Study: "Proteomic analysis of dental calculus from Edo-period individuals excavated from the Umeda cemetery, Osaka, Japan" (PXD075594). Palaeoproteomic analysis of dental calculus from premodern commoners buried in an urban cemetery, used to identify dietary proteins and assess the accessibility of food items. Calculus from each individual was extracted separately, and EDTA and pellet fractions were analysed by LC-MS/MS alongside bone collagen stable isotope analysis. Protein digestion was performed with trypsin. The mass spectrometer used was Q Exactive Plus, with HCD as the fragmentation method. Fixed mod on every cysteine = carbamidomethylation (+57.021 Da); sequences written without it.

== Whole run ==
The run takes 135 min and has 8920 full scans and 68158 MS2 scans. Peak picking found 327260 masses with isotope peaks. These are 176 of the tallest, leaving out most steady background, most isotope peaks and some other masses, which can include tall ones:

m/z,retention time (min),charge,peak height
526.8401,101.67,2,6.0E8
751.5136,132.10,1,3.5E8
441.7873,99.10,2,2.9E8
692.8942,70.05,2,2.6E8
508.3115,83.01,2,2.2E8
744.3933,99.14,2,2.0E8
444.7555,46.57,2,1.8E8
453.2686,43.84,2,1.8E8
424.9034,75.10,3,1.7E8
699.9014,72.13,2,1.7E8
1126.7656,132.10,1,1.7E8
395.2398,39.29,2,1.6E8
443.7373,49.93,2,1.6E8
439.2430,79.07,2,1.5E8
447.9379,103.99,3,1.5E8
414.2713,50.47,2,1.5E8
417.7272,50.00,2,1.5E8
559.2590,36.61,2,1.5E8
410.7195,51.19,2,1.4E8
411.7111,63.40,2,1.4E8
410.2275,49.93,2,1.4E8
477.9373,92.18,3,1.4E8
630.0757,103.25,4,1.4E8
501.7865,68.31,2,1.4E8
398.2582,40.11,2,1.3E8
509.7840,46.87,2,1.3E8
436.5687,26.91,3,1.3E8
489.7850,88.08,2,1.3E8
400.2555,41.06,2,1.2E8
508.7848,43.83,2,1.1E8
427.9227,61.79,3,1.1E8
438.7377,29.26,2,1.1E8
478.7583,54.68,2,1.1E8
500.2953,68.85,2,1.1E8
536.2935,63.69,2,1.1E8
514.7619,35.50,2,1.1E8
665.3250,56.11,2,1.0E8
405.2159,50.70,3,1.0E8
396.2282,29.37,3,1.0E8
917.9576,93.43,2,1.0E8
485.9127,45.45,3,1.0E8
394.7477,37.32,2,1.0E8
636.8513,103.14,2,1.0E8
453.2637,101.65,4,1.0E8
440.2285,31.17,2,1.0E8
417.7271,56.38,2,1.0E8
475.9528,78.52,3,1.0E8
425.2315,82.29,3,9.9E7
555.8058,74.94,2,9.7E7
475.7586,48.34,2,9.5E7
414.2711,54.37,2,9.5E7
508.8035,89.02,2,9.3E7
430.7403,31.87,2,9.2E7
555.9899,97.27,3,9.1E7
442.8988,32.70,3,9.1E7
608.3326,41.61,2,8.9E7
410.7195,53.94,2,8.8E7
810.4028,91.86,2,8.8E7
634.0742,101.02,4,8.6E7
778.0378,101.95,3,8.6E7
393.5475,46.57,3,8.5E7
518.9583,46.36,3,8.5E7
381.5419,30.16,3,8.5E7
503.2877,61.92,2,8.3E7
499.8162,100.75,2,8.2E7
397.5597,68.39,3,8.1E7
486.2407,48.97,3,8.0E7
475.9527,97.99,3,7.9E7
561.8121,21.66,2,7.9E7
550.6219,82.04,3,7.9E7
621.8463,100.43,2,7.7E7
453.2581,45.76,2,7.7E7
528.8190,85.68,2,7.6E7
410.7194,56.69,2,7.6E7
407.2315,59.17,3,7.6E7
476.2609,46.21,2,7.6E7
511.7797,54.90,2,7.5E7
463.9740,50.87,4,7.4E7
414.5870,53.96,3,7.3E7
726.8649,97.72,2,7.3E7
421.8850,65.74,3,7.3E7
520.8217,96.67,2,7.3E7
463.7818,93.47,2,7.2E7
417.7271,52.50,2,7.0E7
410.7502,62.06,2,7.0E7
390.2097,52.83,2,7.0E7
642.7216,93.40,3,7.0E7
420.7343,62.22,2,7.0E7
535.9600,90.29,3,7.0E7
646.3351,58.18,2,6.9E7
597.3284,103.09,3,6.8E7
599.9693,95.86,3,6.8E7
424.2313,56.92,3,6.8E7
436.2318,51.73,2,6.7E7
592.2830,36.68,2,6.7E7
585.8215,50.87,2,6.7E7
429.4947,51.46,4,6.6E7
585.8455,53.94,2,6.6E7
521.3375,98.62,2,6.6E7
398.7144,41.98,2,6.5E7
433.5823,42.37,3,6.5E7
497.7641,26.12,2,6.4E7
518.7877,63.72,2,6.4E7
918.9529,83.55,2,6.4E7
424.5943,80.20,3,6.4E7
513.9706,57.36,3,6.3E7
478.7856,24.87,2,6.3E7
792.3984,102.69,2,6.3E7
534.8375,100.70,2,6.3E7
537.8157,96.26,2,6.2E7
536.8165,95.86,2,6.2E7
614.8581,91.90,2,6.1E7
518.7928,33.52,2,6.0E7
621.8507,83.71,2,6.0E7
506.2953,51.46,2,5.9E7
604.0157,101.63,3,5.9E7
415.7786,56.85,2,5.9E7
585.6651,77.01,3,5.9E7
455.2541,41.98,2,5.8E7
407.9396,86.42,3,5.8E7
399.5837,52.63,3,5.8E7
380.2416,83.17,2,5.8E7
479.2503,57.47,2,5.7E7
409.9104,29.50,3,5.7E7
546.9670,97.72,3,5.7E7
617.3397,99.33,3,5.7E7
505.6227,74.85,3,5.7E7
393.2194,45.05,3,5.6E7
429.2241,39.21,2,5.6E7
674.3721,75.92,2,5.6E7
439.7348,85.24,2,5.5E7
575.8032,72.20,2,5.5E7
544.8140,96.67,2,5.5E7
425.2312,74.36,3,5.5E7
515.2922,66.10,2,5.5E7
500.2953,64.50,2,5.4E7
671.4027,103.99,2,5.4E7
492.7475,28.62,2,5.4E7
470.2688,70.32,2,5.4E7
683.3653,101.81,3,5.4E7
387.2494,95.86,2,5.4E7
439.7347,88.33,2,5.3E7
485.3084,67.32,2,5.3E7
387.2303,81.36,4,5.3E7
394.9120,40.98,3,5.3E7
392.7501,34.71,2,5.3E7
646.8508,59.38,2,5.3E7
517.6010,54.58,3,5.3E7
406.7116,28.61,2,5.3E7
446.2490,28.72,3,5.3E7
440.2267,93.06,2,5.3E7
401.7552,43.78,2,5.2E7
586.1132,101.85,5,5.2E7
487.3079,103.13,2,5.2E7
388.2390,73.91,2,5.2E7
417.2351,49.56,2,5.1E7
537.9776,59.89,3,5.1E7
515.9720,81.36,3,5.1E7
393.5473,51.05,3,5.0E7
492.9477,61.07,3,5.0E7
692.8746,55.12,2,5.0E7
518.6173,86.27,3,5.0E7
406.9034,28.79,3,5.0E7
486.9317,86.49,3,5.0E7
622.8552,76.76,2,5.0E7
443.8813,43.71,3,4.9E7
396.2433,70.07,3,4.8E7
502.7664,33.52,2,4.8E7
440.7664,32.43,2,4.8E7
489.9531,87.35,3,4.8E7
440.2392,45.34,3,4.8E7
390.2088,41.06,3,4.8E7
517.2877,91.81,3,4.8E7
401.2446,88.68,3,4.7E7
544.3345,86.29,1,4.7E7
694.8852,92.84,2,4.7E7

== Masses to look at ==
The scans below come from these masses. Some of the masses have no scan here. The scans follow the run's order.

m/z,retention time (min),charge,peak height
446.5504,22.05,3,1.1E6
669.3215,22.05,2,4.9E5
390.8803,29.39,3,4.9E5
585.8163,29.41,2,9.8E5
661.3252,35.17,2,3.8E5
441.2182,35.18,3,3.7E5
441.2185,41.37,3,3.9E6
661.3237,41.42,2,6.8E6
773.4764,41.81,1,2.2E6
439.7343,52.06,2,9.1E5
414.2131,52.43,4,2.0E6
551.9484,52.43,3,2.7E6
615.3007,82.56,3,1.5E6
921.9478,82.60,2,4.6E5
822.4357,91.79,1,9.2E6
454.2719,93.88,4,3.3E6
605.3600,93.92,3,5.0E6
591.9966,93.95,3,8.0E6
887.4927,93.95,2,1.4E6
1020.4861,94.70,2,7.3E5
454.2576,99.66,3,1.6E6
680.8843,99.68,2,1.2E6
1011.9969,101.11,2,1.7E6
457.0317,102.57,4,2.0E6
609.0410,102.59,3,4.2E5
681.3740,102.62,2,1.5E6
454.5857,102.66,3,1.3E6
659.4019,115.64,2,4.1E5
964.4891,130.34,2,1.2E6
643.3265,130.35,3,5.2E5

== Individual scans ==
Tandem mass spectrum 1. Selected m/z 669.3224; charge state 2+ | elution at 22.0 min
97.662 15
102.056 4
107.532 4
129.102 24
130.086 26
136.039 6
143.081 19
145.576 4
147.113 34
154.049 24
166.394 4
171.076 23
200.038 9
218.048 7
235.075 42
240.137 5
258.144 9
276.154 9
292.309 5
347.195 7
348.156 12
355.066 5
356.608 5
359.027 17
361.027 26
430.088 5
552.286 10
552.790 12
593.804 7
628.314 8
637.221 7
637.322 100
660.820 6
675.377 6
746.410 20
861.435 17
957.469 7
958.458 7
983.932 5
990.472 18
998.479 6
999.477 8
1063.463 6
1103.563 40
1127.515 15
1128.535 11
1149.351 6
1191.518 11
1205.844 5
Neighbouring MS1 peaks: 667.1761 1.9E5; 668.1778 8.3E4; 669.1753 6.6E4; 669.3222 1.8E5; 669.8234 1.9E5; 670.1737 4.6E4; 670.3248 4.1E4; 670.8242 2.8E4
What each peak is: y1 147.113, y2 276.154, y3 347.195, y6 675.377, y7 746.410, y8 861.435, y9 990.472, y10 1103.563, y10++ 552.286, b2 235.075, b3 348.156, b11 1191.518, y1-H2O 129.102, y1-NH3 130.086, y2-H2O 258.144, b2-CH4SO 171.076, b10-CH4SO 998.479, precursor-CH4SO++ 637.322, precursor-NH3++ 660.820, Imm-E 102.056, y10++ iso1 552.790, b10-CH4SO iso1 999.477
Putative peptide: SM[Oxidation]LEDARTAAEK
Reliability: 99%

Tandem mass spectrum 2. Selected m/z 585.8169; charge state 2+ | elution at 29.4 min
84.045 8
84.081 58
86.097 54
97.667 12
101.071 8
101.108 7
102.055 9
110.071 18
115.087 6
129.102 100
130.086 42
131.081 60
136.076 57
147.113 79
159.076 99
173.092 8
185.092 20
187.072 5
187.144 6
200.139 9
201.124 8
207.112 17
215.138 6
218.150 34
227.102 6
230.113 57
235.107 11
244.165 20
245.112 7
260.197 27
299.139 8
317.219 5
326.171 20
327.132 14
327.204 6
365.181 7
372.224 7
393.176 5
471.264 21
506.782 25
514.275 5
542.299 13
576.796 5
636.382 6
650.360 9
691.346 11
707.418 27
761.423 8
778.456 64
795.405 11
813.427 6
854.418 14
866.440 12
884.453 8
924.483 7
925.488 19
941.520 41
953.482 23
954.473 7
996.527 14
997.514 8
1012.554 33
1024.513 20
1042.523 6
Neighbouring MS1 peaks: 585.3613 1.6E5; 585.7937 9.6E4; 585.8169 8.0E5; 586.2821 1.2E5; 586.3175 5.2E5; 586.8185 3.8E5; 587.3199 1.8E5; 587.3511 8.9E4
What each peak is: y1 147.113, y2 218.150, y3 317.219, y5 636.382, y6 707.418, y7 778.456, y8 941.520, y8++ 471.264, y9 1012.554, y9++ 506.782, y10++ 542.299, b2 159.076, b3 230.113, b4 393.176, b7 691.346, b8 854.418, b9 953.482, b10 1024.513, y1-H2O 129.102, y1-NH3 130.086, y2-H2O 200.139, y2-NH3 201.124, y7-NH3 761.423, a2 131.081, a4 365.181, a9 925.488, a10 996.527, int(AY-CO) 207.112, int(AY) 235.107, Imm-K-NH3 84.081, Imm-K 101.108, Imm-Y 136.076
Putative peptide: SAAYAARYVAK
Reliability: 99%

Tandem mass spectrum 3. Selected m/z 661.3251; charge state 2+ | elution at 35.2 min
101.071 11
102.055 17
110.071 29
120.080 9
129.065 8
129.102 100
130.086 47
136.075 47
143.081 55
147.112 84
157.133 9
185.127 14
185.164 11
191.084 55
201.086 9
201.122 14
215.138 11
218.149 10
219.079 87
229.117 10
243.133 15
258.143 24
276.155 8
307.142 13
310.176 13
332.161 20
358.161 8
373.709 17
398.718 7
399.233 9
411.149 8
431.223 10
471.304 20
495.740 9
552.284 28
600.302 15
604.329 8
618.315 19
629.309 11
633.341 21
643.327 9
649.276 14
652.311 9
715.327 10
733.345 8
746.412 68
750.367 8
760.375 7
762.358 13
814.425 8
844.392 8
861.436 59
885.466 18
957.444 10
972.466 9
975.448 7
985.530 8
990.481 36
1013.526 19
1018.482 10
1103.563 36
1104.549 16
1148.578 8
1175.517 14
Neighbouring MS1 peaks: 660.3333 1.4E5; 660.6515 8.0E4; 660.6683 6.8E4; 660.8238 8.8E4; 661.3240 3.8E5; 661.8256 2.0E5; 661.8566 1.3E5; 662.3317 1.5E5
Compared with scan 1, the neutral mass is about 15.99 Da lighter. Shared peaks include scan 1's y1, y2, y7, y8, y9, y10 and y10++. Shifted by that mass: scan 1's b2 to 219.079, b3 to 332.161, b11 to 1175.517.
What each peak is: y1 147.112, y2 276.155, y7 746.412, y7++ 373.709, y8 861.436, y8++ 431.223, y9 990.481, y9++ 495.740, y10 1103.563, y10++ 552.284, b2 219.079, b3 332.161, b9 975.448, b11 1175.517, y1-H2O 129.102, y1-NH3 130.086, y2-H2O 258.143, y9-H2O 972.466, b9-H2O 957.444, a2 191.084, precursor-H2O++ 652.311, int(AA) 143.081, int(AE) 201.086, int(LE-CO) 215.138, int(LE) 243.133, int(LED) 358.161, Imm-E 102.055
Putative peptide: SMLEDARTAAEK
Reliability: 99%

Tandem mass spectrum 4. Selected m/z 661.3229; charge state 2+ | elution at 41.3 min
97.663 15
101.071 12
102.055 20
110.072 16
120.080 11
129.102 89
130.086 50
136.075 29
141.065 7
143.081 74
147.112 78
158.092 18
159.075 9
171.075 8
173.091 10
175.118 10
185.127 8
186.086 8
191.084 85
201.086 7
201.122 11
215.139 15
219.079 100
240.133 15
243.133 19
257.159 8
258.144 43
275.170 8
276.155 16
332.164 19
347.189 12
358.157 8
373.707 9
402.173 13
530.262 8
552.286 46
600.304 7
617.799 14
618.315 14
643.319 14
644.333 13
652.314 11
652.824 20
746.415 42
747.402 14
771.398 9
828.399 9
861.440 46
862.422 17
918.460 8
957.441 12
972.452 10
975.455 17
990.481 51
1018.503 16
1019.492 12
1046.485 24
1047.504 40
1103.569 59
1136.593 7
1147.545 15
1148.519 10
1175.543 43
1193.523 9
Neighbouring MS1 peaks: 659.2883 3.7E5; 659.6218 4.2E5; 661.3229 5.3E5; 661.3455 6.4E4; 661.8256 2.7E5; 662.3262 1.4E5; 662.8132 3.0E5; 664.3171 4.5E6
Same precursor as scan 3, but 6 min later. The peaks in common include that scan's y1, y2, y7, y7++, y8, y9, y10 and y10++.
What each peak is: y1 147.112, y2 276.155, y3 347.189, y7 746.415, y7++ 373.707, y8 861.440, y9 990.481, y10 1103.569, y10++ 552.286, y11++ 617.799, b2 219.079, b3 332.164, b9 975.455, b10 1046.485, b11 1175.543, y1-H2O 129.102, y1-NH3 130.086, y2-H2O 258.144, b9-H2O 957.441, a2 191.084, a10 1018.503, a11 1147.545, precursor-H2O++ 652.314, int(AA) 143.081, int(TA) 173.091, int(AE) 201.086, int(LE-CO) 215.139, int(LE) 243.133, Imm-E 102.055
Putative peptide: SMLEDARTAAEK
Reliability: 99%

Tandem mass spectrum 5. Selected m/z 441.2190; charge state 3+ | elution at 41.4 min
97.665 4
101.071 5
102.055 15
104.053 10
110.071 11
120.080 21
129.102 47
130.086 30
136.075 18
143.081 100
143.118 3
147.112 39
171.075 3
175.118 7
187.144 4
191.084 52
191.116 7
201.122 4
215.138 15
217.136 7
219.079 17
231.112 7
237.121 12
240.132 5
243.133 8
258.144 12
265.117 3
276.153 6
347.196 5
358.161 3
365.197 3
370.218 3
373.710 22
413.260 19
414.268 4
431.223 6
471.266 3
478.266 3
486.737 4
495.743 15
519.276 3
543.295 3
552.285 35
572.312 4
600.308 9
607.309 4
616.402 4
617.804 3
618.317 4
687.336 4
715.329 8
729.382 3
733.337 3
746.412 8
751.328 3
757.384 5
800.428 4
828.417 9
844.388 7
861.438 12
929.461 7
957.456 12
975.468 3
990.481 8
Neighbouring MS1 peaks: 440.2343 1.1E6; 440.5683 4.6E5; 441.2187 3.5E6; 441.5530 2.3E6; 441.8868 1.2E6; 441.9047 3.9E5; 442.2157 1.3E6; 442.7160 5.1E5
Same neutral mass as scan 3, in a different charge state, but 6 min later. Shared peaks include that scan's y2, y7, y7++, y8, y8++, y9, y9++ and y10++.
What each peak is: y1 147.112, y2 276.153, y5 519.276, y7 746.412, y7++ 373.710, y8 861.438, y8++ 431.223, y9 990.481, y9++ 495.743, y10++ 552.285, y11++ 617.804, b2 219.079, y1-H2O 129.102, y1-NH3 130.086, y2-H2O 258.144, y7-NH3 729.382, y7-NH3++ 365.197, y9-H2O++ 486.737, a2 191.084, int(AA) 143.081, int(LE-CO) 215.138, int(LE) 243.133, int(LED) 358.161, Imm-E 102.055, Imm-M 104.053
Putative peptide: SMLEDARTAAEK
Reliability: 99%

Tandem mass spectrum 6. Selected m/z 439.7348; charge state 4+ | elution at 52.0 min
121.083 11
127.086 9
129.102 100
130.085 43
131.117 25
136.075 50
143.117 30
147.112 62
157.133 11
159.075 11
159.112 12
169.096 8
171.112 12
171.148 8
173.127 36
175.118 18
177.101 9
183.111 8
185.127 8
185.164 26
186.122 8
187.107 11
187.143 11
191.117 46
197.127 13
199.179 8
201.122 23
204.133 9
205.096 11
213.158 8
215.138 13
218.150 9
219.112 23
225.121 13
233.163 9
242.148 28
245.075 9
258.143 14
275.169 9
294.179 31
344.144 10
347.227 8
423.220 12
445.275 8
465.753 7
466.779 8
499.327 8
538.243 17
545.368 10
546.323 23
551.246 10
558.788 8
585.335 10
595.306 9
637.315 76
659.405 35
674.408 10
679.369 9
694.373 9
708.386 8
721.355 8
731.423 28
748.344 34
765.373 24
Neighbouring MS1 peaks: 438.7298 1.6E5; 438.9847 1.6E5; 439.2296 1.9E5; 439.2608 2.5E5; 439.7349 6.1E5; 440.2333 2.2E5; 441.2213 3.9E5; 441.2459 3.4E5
What each peak is: none made
Putative peptide: not identified

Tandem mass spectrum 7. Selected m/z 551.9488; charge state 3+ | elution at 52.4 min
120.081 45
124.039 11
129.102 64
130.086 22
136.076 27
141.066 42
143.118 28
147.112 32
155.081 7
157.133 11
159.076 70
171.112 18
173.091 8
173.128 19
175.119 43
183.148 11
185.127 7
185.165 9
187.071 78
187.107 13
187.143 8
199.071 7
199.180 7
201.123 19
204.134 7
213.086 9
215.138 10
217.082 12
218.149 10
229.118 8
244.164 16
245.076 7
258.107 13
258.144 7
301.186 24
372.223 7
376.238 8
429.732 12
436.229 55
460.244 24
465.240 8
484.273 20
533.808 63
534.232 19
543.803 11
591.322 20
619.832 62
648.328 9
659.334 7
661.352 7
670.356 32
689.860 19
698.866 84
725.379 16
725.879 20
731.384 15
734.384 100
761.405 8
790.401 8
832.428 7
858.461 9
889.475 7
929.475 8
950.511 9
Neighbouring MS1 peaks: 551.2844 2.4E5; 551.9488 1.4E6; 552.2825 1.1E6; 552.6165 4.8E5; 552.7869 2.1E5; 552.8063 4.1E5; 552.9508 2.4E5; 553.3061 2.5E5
What each peak is: y1 175.119, y6++ 376.238, y8++ 484.273, y9++ 533.808, y10++ 591.322, y11++ 619.832, y12++ 670.356, y13++ 698.866, y14++ 734.384, b2 187.071, b3 258.107, y8-NH3 950.511, y12-H2O++ 661.352, y13-H2O++ 689.860, y14-H2O++ 725.379, y14-NH3++ 725.879, a2 159.076, int(AV-CO) 143.118, int(AV) 171.112, int(VS) 187.107, int(SE-H2O) 199.071, int(SE) 217.082
Putative peptide: GEAGTGDVSEAVRHLR
Reliability: 99%

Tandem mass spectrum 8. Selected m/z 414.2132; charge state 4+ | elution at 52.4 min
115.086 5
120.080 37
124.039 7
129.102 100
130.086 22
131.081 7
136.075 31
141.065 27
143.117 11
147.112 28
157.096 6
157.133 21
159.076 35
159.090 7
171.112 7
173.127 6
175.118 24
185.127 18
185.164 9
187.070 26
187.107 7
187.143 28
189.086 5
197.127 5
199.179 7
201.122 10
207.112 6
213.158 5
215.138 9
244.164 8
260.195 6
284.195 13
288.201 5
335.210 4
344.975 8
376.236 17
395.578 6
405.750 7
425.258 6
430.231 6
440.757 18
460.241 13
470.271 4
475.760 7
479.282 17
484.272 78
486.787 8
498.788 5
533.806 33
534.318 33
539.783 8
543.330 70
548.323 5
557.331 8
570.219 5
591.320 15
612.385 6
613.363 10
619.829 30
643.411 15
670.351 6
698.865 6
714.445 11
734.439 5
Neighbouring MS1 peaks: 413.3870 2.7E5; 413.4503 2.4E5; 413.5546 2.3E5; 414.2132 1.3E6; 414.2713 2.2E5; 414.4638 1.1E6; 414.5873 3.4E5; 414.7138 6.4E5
Same neutral mass as scan 7, at another charge and at about the same time. Recurring here: scan 7's y1, y6++, y8++, y9++, y10++, y11++, y12++ and y13++.
What each peak is: y1 175.118, y2 288.201, y3 425.258, y6++ 376.236, y7++ 440.757, y8++ 484.272, y9++ 533.806, y10++ 591.320, y11++ 619.829, y12++ 670.351, y13++ 698.865, b2 187.070, y6-NH3 734.439, y8-NH3++ 475.760, a2 159.076
Putative peptide: GEAGTGDVSEAVRHLR
Reliability: 99%

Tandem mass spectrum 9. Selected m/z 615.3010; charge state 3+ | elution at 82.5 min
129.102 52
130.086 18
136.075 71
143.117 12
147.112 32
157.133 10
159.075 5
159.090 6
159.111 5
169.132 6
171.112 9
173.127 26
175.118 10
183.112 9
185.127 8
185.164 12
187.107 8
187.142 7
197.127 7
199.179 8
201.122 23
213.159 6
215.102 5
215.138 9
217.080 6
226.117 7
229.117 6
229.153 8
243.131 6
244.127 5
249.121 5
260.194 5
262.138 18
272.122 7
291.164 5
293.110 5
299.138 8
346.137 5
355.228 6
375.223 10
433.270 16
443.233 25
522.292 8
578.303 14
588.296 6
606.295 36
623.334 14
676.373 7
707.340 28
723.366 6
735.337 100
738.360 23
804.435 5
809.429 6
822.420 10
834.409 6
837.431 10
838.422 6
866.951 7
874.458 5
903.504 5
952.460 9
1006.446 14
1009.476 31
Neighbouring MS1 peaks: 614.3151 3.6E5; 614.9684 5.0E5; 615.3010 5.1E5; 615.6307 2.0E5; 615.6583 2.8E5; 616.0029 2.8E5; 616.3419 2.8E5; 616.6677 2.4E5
What each peak is: y1 147.112, y2 262.138, y3 375.223, y4 522.292, y5 623.334, y6 738.360, y7 837.431, y8 952.460, y9 1009.476, b5 443.233, b6 606.295, b7 735.337, b8 834.409, b10 1006.446, y1-H2O 129.102, y1-NH3 130.086, y2-H2O 244.127, a6 578.303, a7 707.340, int(TG) 159.075, int(DV-CO) 187.107, int(EV-CO) 201.122, int(DV) 215.102, int(DT) 217.080, int(EV) 229.117, int(TF) 249.121, int(VGD) 272.122, int(YE) 293.110, Imm-Y 136.075
Putative peptide: RGATGYEVGDVDTFIDK as its M+1 isotope
Reliability: 99%

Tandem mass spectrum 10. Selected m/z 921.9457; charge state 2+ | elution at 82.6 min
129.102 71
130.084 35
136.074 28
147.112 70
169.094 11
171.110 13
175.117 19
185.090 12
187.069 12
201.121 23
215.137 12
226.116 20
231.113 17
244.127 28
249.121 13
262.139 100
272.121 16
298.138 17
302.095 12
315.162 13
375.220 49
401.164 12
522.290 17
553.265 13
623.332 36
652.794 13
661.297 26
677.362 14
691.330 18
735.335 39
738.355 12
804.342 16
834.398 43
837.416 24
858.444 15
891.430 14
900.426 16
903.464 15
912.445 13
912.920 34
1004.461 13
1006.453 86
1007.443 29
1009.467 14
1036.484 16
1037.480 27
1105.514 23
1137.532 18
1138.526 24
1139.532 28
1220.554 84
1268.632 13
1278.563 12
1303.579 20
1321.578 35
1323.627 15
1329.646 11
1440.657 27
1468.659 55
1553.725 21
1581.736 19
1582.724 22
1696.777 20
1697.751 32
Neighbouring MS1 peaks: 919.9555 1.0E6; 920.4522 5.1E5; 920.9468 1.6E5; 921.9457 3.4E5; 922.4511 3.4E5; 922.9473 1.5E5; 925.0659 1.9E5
What each peak is: y1 147.112, y2 262.139, y3 375.220, y4 522.290, y5 623.332, y6 738.355, y7 837.416, y9 1009.467, b7 735.335, b8 834.398, b9 891.430, b10 1006.453, b11 1105.514, b11++ 553.265, b12 1220.554, b13 1321.578, b13++ 661.297, b14 1468.659, b15 1581.736, b16 1696.777, y1-H2O 129.102, y1-NH3 130.084, y2-H2O 244.127, y13-NH3 1440.657, b13-H2O 1303.579, b13-NH3++ 652.794, precursor-H2O++ 912.920, int(TF) 249.121, int(VGD) 272.121, int(EVGD) 401.164, Imm-Y 136.074
Putative peptide: RGATGYEVGDVDTFIDK
Reliability: 99%

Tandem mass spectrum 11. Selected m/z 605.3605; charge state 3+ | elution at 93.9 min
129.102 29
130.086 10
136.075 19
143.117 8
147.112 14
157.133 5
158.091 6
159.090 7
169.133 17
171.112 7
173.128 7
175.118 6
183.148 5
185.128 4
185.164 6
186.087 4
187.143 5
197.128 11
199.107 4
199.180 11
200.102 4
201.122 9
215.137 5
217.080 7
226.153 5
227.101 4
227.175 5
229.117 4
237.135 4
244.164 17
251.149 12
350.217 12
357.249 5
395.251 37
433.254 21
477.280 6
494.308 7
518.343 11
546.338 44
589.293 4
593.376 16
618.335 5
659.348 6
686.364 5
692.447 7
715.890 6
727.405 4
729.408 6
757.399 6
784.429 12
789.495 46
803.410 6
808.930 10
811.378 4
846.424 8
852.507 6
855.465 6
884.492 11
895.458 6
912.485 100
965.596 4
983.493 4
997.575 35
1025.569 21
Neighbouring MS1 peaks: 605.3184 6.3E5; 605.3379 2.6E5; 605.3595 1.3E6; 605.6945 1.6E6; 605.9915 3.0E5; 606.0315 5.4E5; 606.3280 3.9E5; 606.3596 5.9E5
What each peak is: y1 147.112, y2 244.164, y3 357.249, y4 494.308, y5 593.376, y6 692.447, y7 789.495, y7++ 395.251, b2 186.087, b7 784.429, b8 855.465, b9 912.485, b10 1025.569, b14++ 729.408, y1-H2O 129.102, y1-NH3 130.086, y2-H2O 226.153, y4-NH3 477.280, b9-NH3 895.458, a2 158.091, a9 884.492, a10 997.575, int(GI-CO) 143.117, int(AL-CO) 157.133, int(PV-CO) 169.133, int(GI) 171.112, int(LS-CO) 173.128, int(AL) 185.128, int(PV) 197.128, int(LS) 201.122, int(SE) 217.080, int(VH) 237.135, int(HL) 251.149, int(VHL) 350.217, int(PVVH) 433.254, int(PVVHL) 546.338
Putative peptide: NALRLSEAGIPVVHLPK
Reliability: 99%

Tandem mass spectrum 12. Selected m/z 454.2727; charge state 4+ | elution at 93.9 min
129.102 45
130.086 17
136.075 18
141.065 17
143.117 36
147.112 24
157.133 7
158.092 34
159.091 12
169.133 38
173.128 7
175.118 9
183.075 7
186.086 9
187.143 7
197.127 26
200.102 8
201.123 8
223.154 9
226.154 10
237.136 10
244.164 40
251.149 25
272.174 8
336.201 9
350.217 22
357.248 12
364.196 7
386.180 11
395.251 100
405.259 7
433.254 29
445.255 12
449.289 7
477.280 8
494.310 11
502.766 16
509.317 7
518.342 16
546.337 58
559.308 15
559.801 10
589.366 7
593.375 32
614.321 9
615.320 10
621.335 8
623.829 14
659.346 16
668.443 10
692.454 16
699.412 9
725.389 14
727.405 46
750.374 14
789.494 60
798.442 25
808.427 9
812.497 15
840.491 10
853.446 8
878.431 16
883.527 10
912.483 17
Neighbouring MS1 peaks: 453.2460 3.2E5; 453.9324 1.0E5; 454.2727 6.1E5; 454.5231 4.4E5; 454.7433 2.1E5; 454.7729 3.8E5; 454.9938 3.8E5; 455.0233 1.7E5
Same neutral mass as scan 11, in a different charge state and at about the same time. Shared peaks include scan 11's b9, y1, y2, y3, y4, y5, y7 and y7++.
What each peak is: y1 147.112, y2 244.164, y3 357.248, y4 494.310, y5 593.375, y7 789.494, y7++ 395.251, b2 186.086, b9 912.483, y1-H2O 129.102, y1-NH3 130.086, y2-H2O 226.154, y4-NH3 477.280, a2 158.092, int(VVH) 336.201, int(VHL) 350.217, int(PVVH) 433.254, int(PVVHL) 546.337
Putative peptide: NALRLSEAGIPVVHLPK
Reliability: 99%

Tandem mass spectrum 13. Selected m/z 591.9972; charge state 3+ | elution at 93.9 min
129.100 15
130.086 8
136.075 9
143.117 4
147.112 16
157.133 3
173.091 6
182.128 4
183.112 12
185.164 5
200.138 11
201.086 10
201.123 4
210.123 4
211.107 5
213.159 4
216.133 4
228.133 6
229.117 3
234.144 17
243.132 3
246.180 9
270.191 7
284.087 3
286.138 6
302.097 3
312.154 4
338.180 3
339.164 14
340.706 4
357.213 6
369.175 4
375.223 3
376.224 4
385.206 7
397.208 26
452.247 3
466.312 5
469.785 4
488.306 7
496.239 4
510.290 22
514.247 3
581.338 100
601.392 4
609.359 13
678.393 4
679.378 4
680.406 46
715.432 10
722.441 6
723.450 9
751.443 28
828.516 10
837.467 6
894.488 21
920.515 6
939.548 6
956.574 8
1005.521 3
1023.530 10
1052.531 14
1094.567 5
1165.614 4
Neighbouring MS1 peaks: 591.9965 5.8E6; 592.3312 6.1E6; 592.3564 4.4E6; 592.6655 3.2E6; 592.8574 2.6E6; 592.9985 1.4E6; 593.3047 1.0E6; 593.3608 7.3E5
What each peak is: y1 147.112, y2 234.144, y3 397.208, y4 510.290, y5 609.359, y6 722.441, y7 837.467, y8 894.488, y9 1023.530, y10 1094.567, b2 270.191, b4 466.312, b5 581.338, b6 680.406, b6++ 340.706, b7 751.443, b7++ 376.224, b10 1052.531, b11 1165.614, y1-H2O 129.100, y1-NH3 130.086, y2-H2O 216.133, y9-H2O 1005.521, a7 723.450, int(AE-CO) 173.091, int(LV-CO) 185.164, int(AE) 201.086, int(DL-CO) 201.123, int(LV) 213.159, int(DL) 229.117, int(EGD-H2O) 284.087, int(DVA) 286.138, int(EGD) 302.097, int(PVD) 312.154, int(VDVA) 385.206, Imm-Y 136.075
Putative peptide: RIPVDVAEGDLVIYSK
Reliability: 99%
Another precursor seems to contribute: QVQLNILEVK [z=2] - b2 228.133, y2 246.180, y3 375.223, y4 488.306, y5 601.392, y6 715.432, y7 828.516, y8 956.574

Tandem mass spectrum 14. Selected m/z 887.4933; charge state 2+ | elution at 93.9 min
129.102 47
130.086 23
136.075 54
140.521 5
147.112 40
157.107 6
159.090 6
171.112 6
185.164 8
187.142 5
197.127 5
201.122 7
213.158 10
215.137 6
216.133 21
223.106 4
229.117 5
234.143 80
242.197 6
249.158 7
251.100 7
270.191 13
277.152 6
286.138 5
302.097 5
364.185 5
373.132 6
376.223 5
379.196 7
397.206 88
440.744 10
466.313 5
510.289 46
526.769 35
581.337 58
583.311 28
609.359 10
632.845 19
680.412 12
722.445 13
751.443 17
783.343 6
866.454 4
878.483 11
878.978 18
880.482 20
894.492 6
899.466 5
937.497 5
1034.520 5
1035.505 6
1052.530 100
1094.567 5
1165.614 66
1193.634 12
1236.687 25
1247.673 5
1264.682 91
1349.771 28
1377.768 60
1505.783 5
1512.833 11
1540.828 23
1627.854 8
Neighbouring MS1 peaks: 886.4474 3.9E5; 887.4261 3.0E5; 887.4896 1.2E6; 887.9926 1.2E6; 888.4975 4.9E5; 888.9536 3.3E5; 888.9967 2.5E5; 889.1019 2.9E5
The same neutral mass as scan 13, at another charge and at about the same time. Recurring here: that scan's y1, y2, y3, y4, y5, y6, y8 and y10.
What each peak is: y1 147.112, y2 234.143, y3 397.206, y4 510.289, y5 609.359, y6 722.445, y8 894.492, y10 1094.567, y11 1193.634, b2 270.191, b4 466.313, b5 581.337, b7 751.443, b8 880.482, b8++ 440.744, b9 937.497, b10 1052.530, b10++ 526.769, b11 1165.614, b11++ 583.311, b12 1264.682, b12++ 632.845, b13 1377.768, b14 1540.828, b15 1627.854, y1-H2O 129.102, y1-NH3 130.086, y2-H2O 216.133, y3-H2O 379.196, b10-H2O 1034.520, b10-NH3 1035.505, a2 242.197, a12 1236.687, a13 1349.771, a14 1512.833, precursor-H2O++ 878.483, precursor-NH3++ 878.978, int(VA) 171.112, int(LV-CO) 185.164, int(PV) 197.127, int(DL-CO) 201.122, int(LV) 213.158, int(YS-CO) 223.106, int(DL) 229.117, int(IY-CO) 249.158, int(YS) 251.100, int(IY) 277.152, int(DVA) 286.138, int(EGD) 302.097, int(IYS) 364.185, int(AEGD) 373.132, int(VIY) 376.223, Imm-Y 136.075
Putative peptide: RIPVDVAEGDLVIYSK
Reliability: 99%

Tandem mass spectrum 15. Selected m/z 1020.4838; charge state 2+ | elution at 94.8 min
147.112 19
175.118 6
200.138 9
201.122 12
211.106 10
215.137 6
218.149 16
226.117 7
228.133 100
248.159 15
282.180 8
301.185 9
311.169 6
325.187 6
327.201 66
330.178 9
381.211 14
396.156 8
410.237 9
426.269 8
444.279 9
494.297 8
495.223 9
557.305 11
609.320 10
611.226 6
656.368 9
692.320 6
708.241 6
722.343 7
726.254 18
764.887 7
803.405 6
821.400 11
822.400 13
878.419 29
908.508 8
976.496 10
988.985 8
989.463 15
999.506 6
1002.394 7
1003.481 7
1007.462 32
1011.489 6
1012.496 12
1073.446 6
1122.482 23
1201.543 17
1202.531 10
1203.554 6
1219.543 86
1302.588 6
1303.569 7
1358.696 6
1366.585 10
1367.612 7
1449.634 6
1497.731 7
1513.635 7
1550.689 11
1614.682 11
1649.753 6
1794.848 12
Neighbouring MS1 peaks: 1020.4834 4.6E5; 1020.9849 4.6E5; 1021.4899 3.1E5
What each peak is: y1 147.112, y2 218.149, y3 381.211, y4 494.297, y5 609.320, y7 821.400, y8 878.419, y9 1007.462, y10 1122.482, y12 1366.585, y13 1513.635, y14 1614.682, b2 228.133, b3 327.201, b4 426.269, y2-NH3 201.122, y14-CH4SO 1550.689, y15-CH4SO 1649.753, b2-NH3 211.106, b6-H2O 656.368, b7-H2O 803.405, b11-H2O 1201.543, b11-NH3 1202.531, a2 200.138, int(TFM[Oxidation]) 396.156, int(VTFM[Oxidation]) 495.223, int(PN[Deamidated]EGPD) 611.226
Putative peptide: VQVVTFM[Oxidation]PN[Deamidated]EGPDDLYAK
Reliability: 99%

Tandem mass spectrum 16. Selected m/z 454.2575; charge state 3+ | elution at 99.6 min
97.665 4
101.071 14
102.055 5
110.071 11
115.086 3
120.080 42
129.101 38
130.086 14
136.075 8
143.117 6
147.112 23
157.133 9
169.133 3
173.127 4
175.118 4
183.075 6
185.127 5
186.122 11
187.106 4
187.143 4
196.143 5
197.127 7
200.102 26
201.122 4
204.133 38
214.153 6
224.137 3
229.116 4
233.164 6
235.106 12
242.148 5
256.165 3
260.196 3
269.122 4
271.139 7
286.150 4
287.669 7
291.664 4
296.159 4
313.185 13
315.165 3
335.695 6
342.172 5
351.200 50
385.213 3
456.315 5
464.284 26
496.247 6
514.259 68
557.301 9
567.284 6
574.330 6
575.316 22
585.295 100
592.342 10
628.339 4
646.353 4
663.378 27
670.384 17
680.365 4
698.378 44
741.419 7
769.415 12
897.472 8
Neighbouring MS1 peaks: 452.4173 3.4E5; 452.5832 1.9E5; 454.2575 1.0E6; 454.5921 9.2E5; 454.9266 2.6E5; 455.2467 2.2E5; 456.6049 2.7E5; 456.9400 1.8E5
What each peak is: y1 147.112, y2 204.133, y3 351.200, y4 464.284, y5 592.342, y6 663.378, b2 286.150, b4 514.259, b5 585.295, b6 698.378, b7 769.415, b7++ 385.213, b8 897.472, y1-H2O 129.101, y1-NH3 130.086, y2-H2O 186.122, y2-NH3 187.106, y5-NH3 575.316, y6-NH3 646.353, b2-NH3 269.122, b4-H2O 496.247, b5-H2O 567.284, b6-H2O 680.365, a1 102.055, a5 557.301, a6 670.384, a7 741.419, int(AL-CO) 157.133, int(AL) 185.127, int(AQ) 200.102, int(ID-CO) 201.122, int(QI-CO) 214.153, int(ID) 229.116, int(QI) 242.148, int(ALA) 256.165, int(LAQ) 313.185, Imm-Q 101.071, Imm-F 120.080
Putative peptide: ERIDALAQIFGK
Reliability: 99%

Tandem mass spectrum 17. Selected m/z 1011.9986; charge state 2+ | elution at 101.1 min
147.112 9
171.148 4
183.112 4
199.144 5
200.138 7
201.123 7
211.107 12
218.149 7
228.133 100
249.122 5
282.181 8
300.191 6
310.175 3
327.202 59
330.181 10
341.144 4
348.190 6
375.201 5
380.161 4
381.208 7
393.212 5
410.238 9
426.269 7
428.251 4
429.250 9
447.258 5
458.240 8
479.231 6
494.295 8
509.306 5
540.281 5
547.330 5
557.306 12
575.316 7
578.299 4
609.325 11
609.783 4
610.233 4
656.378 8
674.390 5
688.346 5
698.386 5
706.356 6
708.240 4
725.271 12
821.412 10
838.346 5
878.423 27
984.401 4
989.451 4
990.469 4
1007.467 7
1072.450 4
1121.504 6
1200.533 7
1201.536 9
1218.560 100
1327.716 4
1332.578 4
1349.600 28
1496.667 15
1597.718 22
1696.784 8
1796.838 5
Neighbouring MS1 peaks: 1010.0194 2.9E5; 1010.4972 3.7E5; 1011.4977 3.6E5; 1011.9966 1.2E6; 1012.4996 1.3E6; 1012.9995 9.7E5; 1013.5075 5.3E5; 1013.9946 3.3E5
Relative to scan 15, this peptide measures about 16.97 Da lighter. Shared peaks include that scan's b4, y1, y2, y3, y4, y5, y8 and y9. Shifted by that mass: that scan's y12 to 1349.600, y13 to 1496.667, y14 to 1597.718.
What each peak is: y1 147.112, y2 218.149, y3 381.208, y4 494.295, y5 609.325, y8 878.423, y9 1007.467, y10 1121.504, y11 1218.560, y11++ 609.783, y12 1349.600, y13 1496.667, y14 1597.718, y15 1696.784, b2 228.133, b3 327.202, b4 426.269, b6 674.390, y2-NH3 201.123, y9-H2O 989.451, y11-NH3 1201.536, y12-NH3 1332.578, b2-NH3 211.107, b3-NH3 310.175, b5-H2O 509.306, b6-H2O 656.378, a2 200.138, int(VV-CO) 171.148, int(VV) 199.144, int(TF) 249.122, int(VVT-H2O) 282.181, int(VVT) 300.191, int(VTF-H2O) 330.181, int(PNE) 341.144, int(VTF) 348.190, int(TFM) 380.161, int(QVVT) 428.251, int(VVTF) 447.258, int(VTFM) 479.231
Putative peptide: VQVVTFMPNEGPDDLYAK
Reliability: 99%

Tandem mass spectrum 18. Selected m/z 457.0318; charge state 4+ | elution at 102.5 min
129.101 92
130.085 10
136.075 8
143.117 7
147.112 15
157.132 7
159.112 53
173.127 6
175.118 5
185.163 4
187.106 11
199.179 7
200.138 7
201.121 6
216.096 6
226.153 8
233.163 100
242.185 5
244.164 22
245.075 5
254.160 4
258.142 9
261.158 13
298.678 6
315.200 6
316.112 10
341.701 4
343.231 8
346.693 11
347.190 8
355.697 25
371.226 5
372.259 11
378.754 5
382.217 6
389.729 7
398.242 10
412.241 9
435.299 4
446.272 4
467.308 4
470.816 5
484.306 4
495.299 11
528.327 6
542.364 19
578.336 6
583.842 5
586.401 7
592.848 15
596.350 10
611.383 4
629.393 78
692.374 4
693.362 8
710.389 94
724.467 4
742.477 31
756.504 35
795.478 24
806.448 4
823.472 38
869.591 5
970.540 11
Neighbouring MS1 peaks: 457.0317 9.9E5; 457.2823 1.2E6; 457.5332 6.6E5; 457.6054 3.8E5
What each peak is: y1 147.112, y2 244.164, y3 372.259, y5 542.364, y6 629.393, y6++ 315.200, y7 742.477, b2 261.158, b8 970.540, y1-H2O 129.101, y1-NH3 130.085, y2-H2O 226.153, y6-H2O 611.383, y7-H2O 724.467, a2 233.163, int(LSG) 258.142, int(ILSG) 371.226, int(PRQ) 382.217, int(IPRQ) 495.299, int(PRQIT) 596.350, int(PRQITN) 710.389
Putative peptide: FIPRQITNILSGIKPK
Reliability: 99%

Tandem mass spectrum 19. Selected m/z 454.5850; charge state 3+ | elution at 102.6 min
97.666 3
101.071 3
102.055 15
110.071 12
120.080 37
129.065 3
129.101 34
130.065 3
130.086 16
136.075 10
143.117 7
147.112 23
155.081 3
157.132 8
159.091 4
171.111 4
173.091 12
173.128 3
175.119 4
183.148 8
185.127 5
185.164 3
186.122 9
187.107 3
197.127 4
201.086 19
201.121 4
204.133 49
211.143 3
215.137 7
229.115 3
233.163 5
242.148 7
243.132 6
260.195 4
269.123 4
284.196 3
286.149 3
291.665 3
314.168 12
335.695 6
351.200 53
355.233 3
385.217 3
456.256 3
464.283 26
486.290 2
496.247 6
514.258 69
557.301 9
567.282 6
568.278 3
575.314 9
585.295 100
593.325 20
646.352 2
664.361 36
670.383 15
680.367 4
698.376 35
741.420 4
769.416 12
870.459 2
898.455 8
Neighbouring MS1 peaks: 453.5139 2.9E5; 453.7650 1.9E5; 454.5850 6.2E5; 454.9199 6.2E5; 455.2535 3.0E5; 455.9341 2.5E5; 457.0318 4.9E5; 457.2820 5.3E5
Relative to scan 16, the neutral mass is about 0.98 Da heavier. The peaks in common include scan 16's b4, b5, b6, b7, y1, y2, y3 and y4. Moved by the same mass: scan 16's b8 to 898.455, y5 to 593.325, y6 to 664.361.
What each peak is: y1 147.112, y2 204.133, y3 351.200, y4 464.283, y5 593.325, y6 664.361, b2 286.149, b4 514.258, b5 585.295, b6 698.376, b7 769.416, b8 898.455, y1-H2O 129.101, y1-NH3 130.086, y2-H2O 186.122, y2-NH3 187.107, b2-NH3 269.123, b4-H2O 496.247, b5-H2O 567.282, b6-H2O 680.367, a1 102.055, a5 557.301, a6 670.383, a7 741.420, a8 870.459, int(AL-CO) 157.132, int(AQ[Deamidated]-CO) 173.091, int(AL) 185.127, int(AQ[Deamidated]) 201.086, int(ID-CO) 201.121, int(Q[Deamidated]I-CO) 215.137, int(ID) 229.115, int(Q[Deamidated]I) 243.132, int(LAQ[Deamidated]) 314.168, int(RID) 385.217, int(RIDA) 456.256, Imm-F 120.080
Putative peptide: ERIDALAQ[Deamidated]IFGK
Reliability: 99%

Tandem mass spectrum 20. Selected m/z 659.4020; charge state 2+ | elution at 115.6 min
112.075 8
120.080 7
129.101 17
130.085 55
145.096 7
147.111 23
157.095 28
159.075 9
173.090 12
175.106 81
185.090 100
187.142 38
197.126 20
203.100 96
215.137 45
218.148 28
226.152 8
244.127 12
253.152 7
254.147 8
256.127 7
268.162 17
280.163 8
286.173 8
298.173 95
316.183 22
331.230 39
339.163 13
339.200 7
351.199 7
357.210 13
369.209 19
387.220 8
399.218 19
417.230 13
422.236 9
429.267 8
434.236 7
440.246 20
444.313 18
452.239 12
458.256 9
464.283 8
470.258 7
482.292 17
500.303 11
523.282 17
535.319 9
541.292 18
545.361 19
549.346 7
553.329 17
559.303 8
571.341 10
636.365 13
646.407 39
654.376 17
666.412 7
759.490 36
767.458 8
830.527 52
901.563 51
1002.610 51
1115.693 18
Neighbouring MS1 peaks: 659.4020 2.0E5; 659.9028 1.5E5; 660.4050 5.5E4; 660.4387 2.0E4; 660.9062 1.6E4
What each peak is: y1 147.111, y2 218.148, y3 331.230, y4 444.313, y5 545.361, y6 646.407, y7 759.490, y8 830.527, y9 901.563, y10 1002.610, y11 1115.693, b2 203.100, b3 316.183, b4 417.230, b6 559.303, y1-H2O 129.101, y1-NH3 130.085, y11-H2O++ 549.346, b2-H2O 185.090, b3-H2O 298.173, b4-H2O 399.218, b5-H2O 470.258, b6-H2O 541.292, b7-H2O 654.376, a2 175.106, int(TA-CO) 145.096, int(TA) 173.090, int(TL-CO) 187.142, int(TL-H2O) 197.126, int(TL) 215.137, int(TAA) 244.127, int(LTA-H2O) 268.162, int(LTA) 286.173, int(LTAA) 357.210, int(TLTA) 387.220, int(LTTI) 429.267
Putative peptide: TTLTAALTTILAK
Reliability: 99%

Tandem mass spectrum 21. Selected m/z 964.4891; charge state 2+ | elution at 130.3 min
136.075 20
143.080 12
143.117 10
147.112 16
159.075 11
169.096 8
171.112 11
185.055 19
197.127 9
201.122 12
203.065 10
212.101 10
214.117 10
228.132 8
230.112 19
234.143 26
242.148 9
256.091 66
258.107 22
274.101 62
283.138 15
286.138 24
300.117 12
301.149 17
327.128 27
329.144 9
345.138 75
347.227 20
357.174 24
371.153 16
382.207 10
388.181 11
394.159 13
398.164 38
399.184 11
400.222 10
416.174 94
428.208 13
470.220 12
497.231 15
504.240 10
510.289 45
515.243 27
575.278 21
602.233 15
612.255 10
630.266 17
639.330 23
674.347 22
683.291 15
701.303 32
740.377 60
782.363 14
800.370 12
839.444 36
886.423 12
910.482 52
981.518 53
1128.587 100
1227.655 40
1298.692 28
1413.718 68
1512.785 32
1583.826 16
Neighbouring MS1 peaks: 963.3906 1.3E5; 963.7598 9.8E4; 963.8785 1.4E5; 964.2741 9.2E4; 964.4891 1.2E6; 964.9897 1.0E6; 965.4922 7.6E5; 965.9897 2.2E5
What each peak is: y1 147.112, y2 234.143, y3 347.227, y4 510.289, y5 639.330, y6 740.377, y7 839.444, y8 910.482, y9 981.518, y10 1128.587, y11 1227.655, y12 1298.692, y13 1413.718, y14 1512.785, y15 1583.826, b2 203.065, b3 274.101, b4 345.138, b5 416.174, b6 515.243, b7 630.266, b8 701.303, b9 800.370, b2-H2O 185.055, b3-H2O 256.091, b4-H2O 327.128, b5-H2O 398.164, b6-H2O 497.231, b7-H2O 612.255, b8-H2O 683.291, b9-H2O 782.363, a5 388.181, int(AA) 143.080, int(AV-CO) 143.117, int(SA) 159.075, int(AV) 171.112, int(VT) 201.122, int(SAA-H2O) 212.101, int(AAA) 214.117, int(SAA) 230.112, int(AAV) 242.148, int(AVD) 286.138, int(SAAA) 301.149, int(AAVD) 357.174, int(TEY) 394.159, Imm-Y 136.075
Putative peptide: DSAAAVDAVFAAVTEYLSK
Reliability: 99%

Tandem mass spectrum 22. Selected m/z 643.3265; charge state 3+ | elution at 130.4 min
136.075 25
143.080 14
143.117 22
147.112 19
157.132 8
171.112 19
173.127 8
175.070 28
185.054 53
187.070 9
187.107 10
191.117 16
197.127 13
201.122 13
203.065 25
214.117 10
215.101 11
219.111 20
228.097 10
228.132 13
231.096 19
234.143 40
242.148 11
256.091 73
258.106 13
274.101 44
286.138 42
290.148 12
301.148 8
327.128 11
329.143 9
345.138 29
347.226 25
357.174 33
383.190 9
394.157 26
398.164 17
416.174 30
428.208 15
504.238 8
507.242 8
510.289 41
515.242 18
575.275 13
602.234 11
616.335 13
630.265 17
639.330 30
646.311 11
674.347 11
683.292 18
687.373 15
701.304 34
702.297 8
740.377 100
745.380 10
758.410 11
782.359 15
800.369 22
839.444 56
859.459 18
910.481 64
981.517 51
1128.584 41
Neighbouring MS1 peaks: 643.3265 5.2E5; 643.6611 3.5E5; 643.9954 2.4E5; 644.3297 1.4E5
Same neutral mass as scan 21, at another charge and at about the same time. Recurring here: scan 21's y3, y4, y5, y6, y7, y8, y9 and y10.
What each peak is: y1 147.112, y2 234.143, y3 347.226, y4 510.289, y5 639.330, y6 740.377, y7 839.444, y8 910.481, y9 981.517, y10 1128.584, b2 203.065, b3 274.101, b4 345.138, b5 416.174, b6 515.242, b7 630.265, b8 701.304, b9 800.369, b2-H2O 185.054, b3-H2O 256.091, b4-H2O 327.128, b5-H2O 398.164, b8-H2O 683.292, b9-H2O 782.359, a2 175.070, int(AA) 143.080, int(AV-CO) 143.117, int(AV) 171.112, int(VT-CO) 173.127, int(DA) 187.070, int(VD-CO) 187.107, int(FA-CO) 191.117, int(VT) 201.122, int(AAA) 214.117, int(VD) 215.101, int(FA) 219.111, int(TE) 231.096, int(AAV) 242.148, int(AVD) 286.138, int(FAA) 290.148, int(SAAA) 301.148, int(AAVD) 357.174, int(TEY) 394.157, int(TEYL) 507.242, Imm-Y 136.075
Putative peptide: DSAAAVDAVFAAVTEYLSK
Reliability: 99%

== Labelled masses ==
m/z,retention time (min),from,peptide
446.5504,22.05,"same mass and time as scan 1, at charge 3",SM[Oxidation]LEDARTAAEK
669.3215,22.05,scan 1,SM[Oxidation]LEDARTAAEK
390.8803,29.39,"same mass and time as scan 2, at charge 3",SAAYAARYVAK
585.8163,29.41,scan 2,SAAYAARYVAK
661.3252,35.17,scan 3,SMLEDARTAAEK
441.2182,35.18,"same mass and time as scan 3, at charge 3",SMLEDARTAAEK
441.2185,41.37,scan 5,SMLEDARTAAEK
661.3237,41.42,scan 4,SMLEDARTAAEK
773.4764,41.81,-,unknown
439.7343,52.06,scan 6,unknown
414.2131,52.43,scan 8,GEAGTGDVSEAVRHLR
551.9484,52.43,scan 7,GEAGTGDVSEAVRHLR
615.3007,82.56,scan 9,RGATGYEVGDVDTFIDK as its M+1 isotope
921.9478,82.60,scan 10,RGATGYEVGDVDTFIDK
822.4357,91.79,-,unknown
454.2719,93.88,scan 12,NALRLSEAGIPVVHLPK
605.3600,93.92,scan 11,NALRLSEAGIPVVHLPK
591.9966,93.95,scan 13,RIPVDVAEGDLVIYSK
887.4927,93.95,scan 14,RIPVDVAEGDLVIYSK
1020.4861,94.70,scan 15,VQVVTFM[Oxidation]PN[Deamidated]EGPDDLYAK
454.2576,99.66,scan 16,ERIDALAQIFGK
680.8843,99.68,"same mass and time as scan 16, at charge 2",ERIDALAQIFGK
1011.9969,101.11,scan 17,VQVVTFMPNEGPDDLYAK
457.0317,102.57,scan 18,FIPRQITNILSGIKPK
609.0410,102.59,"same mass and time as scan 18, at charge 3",FIPRQITNILSGIKPK
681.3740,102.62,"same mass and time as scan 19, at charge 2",ERIDALAQ[Deamidated]IFGK
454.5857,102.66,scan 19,ERIDALAQ[Deamidated]IFGK
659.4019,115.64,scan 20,TTLTAALTTILAK
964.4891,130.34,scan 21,DSAAAVDAVFAAVTEYLSK
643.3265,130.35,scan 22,DSAAAVDAVFAAVTEYLSK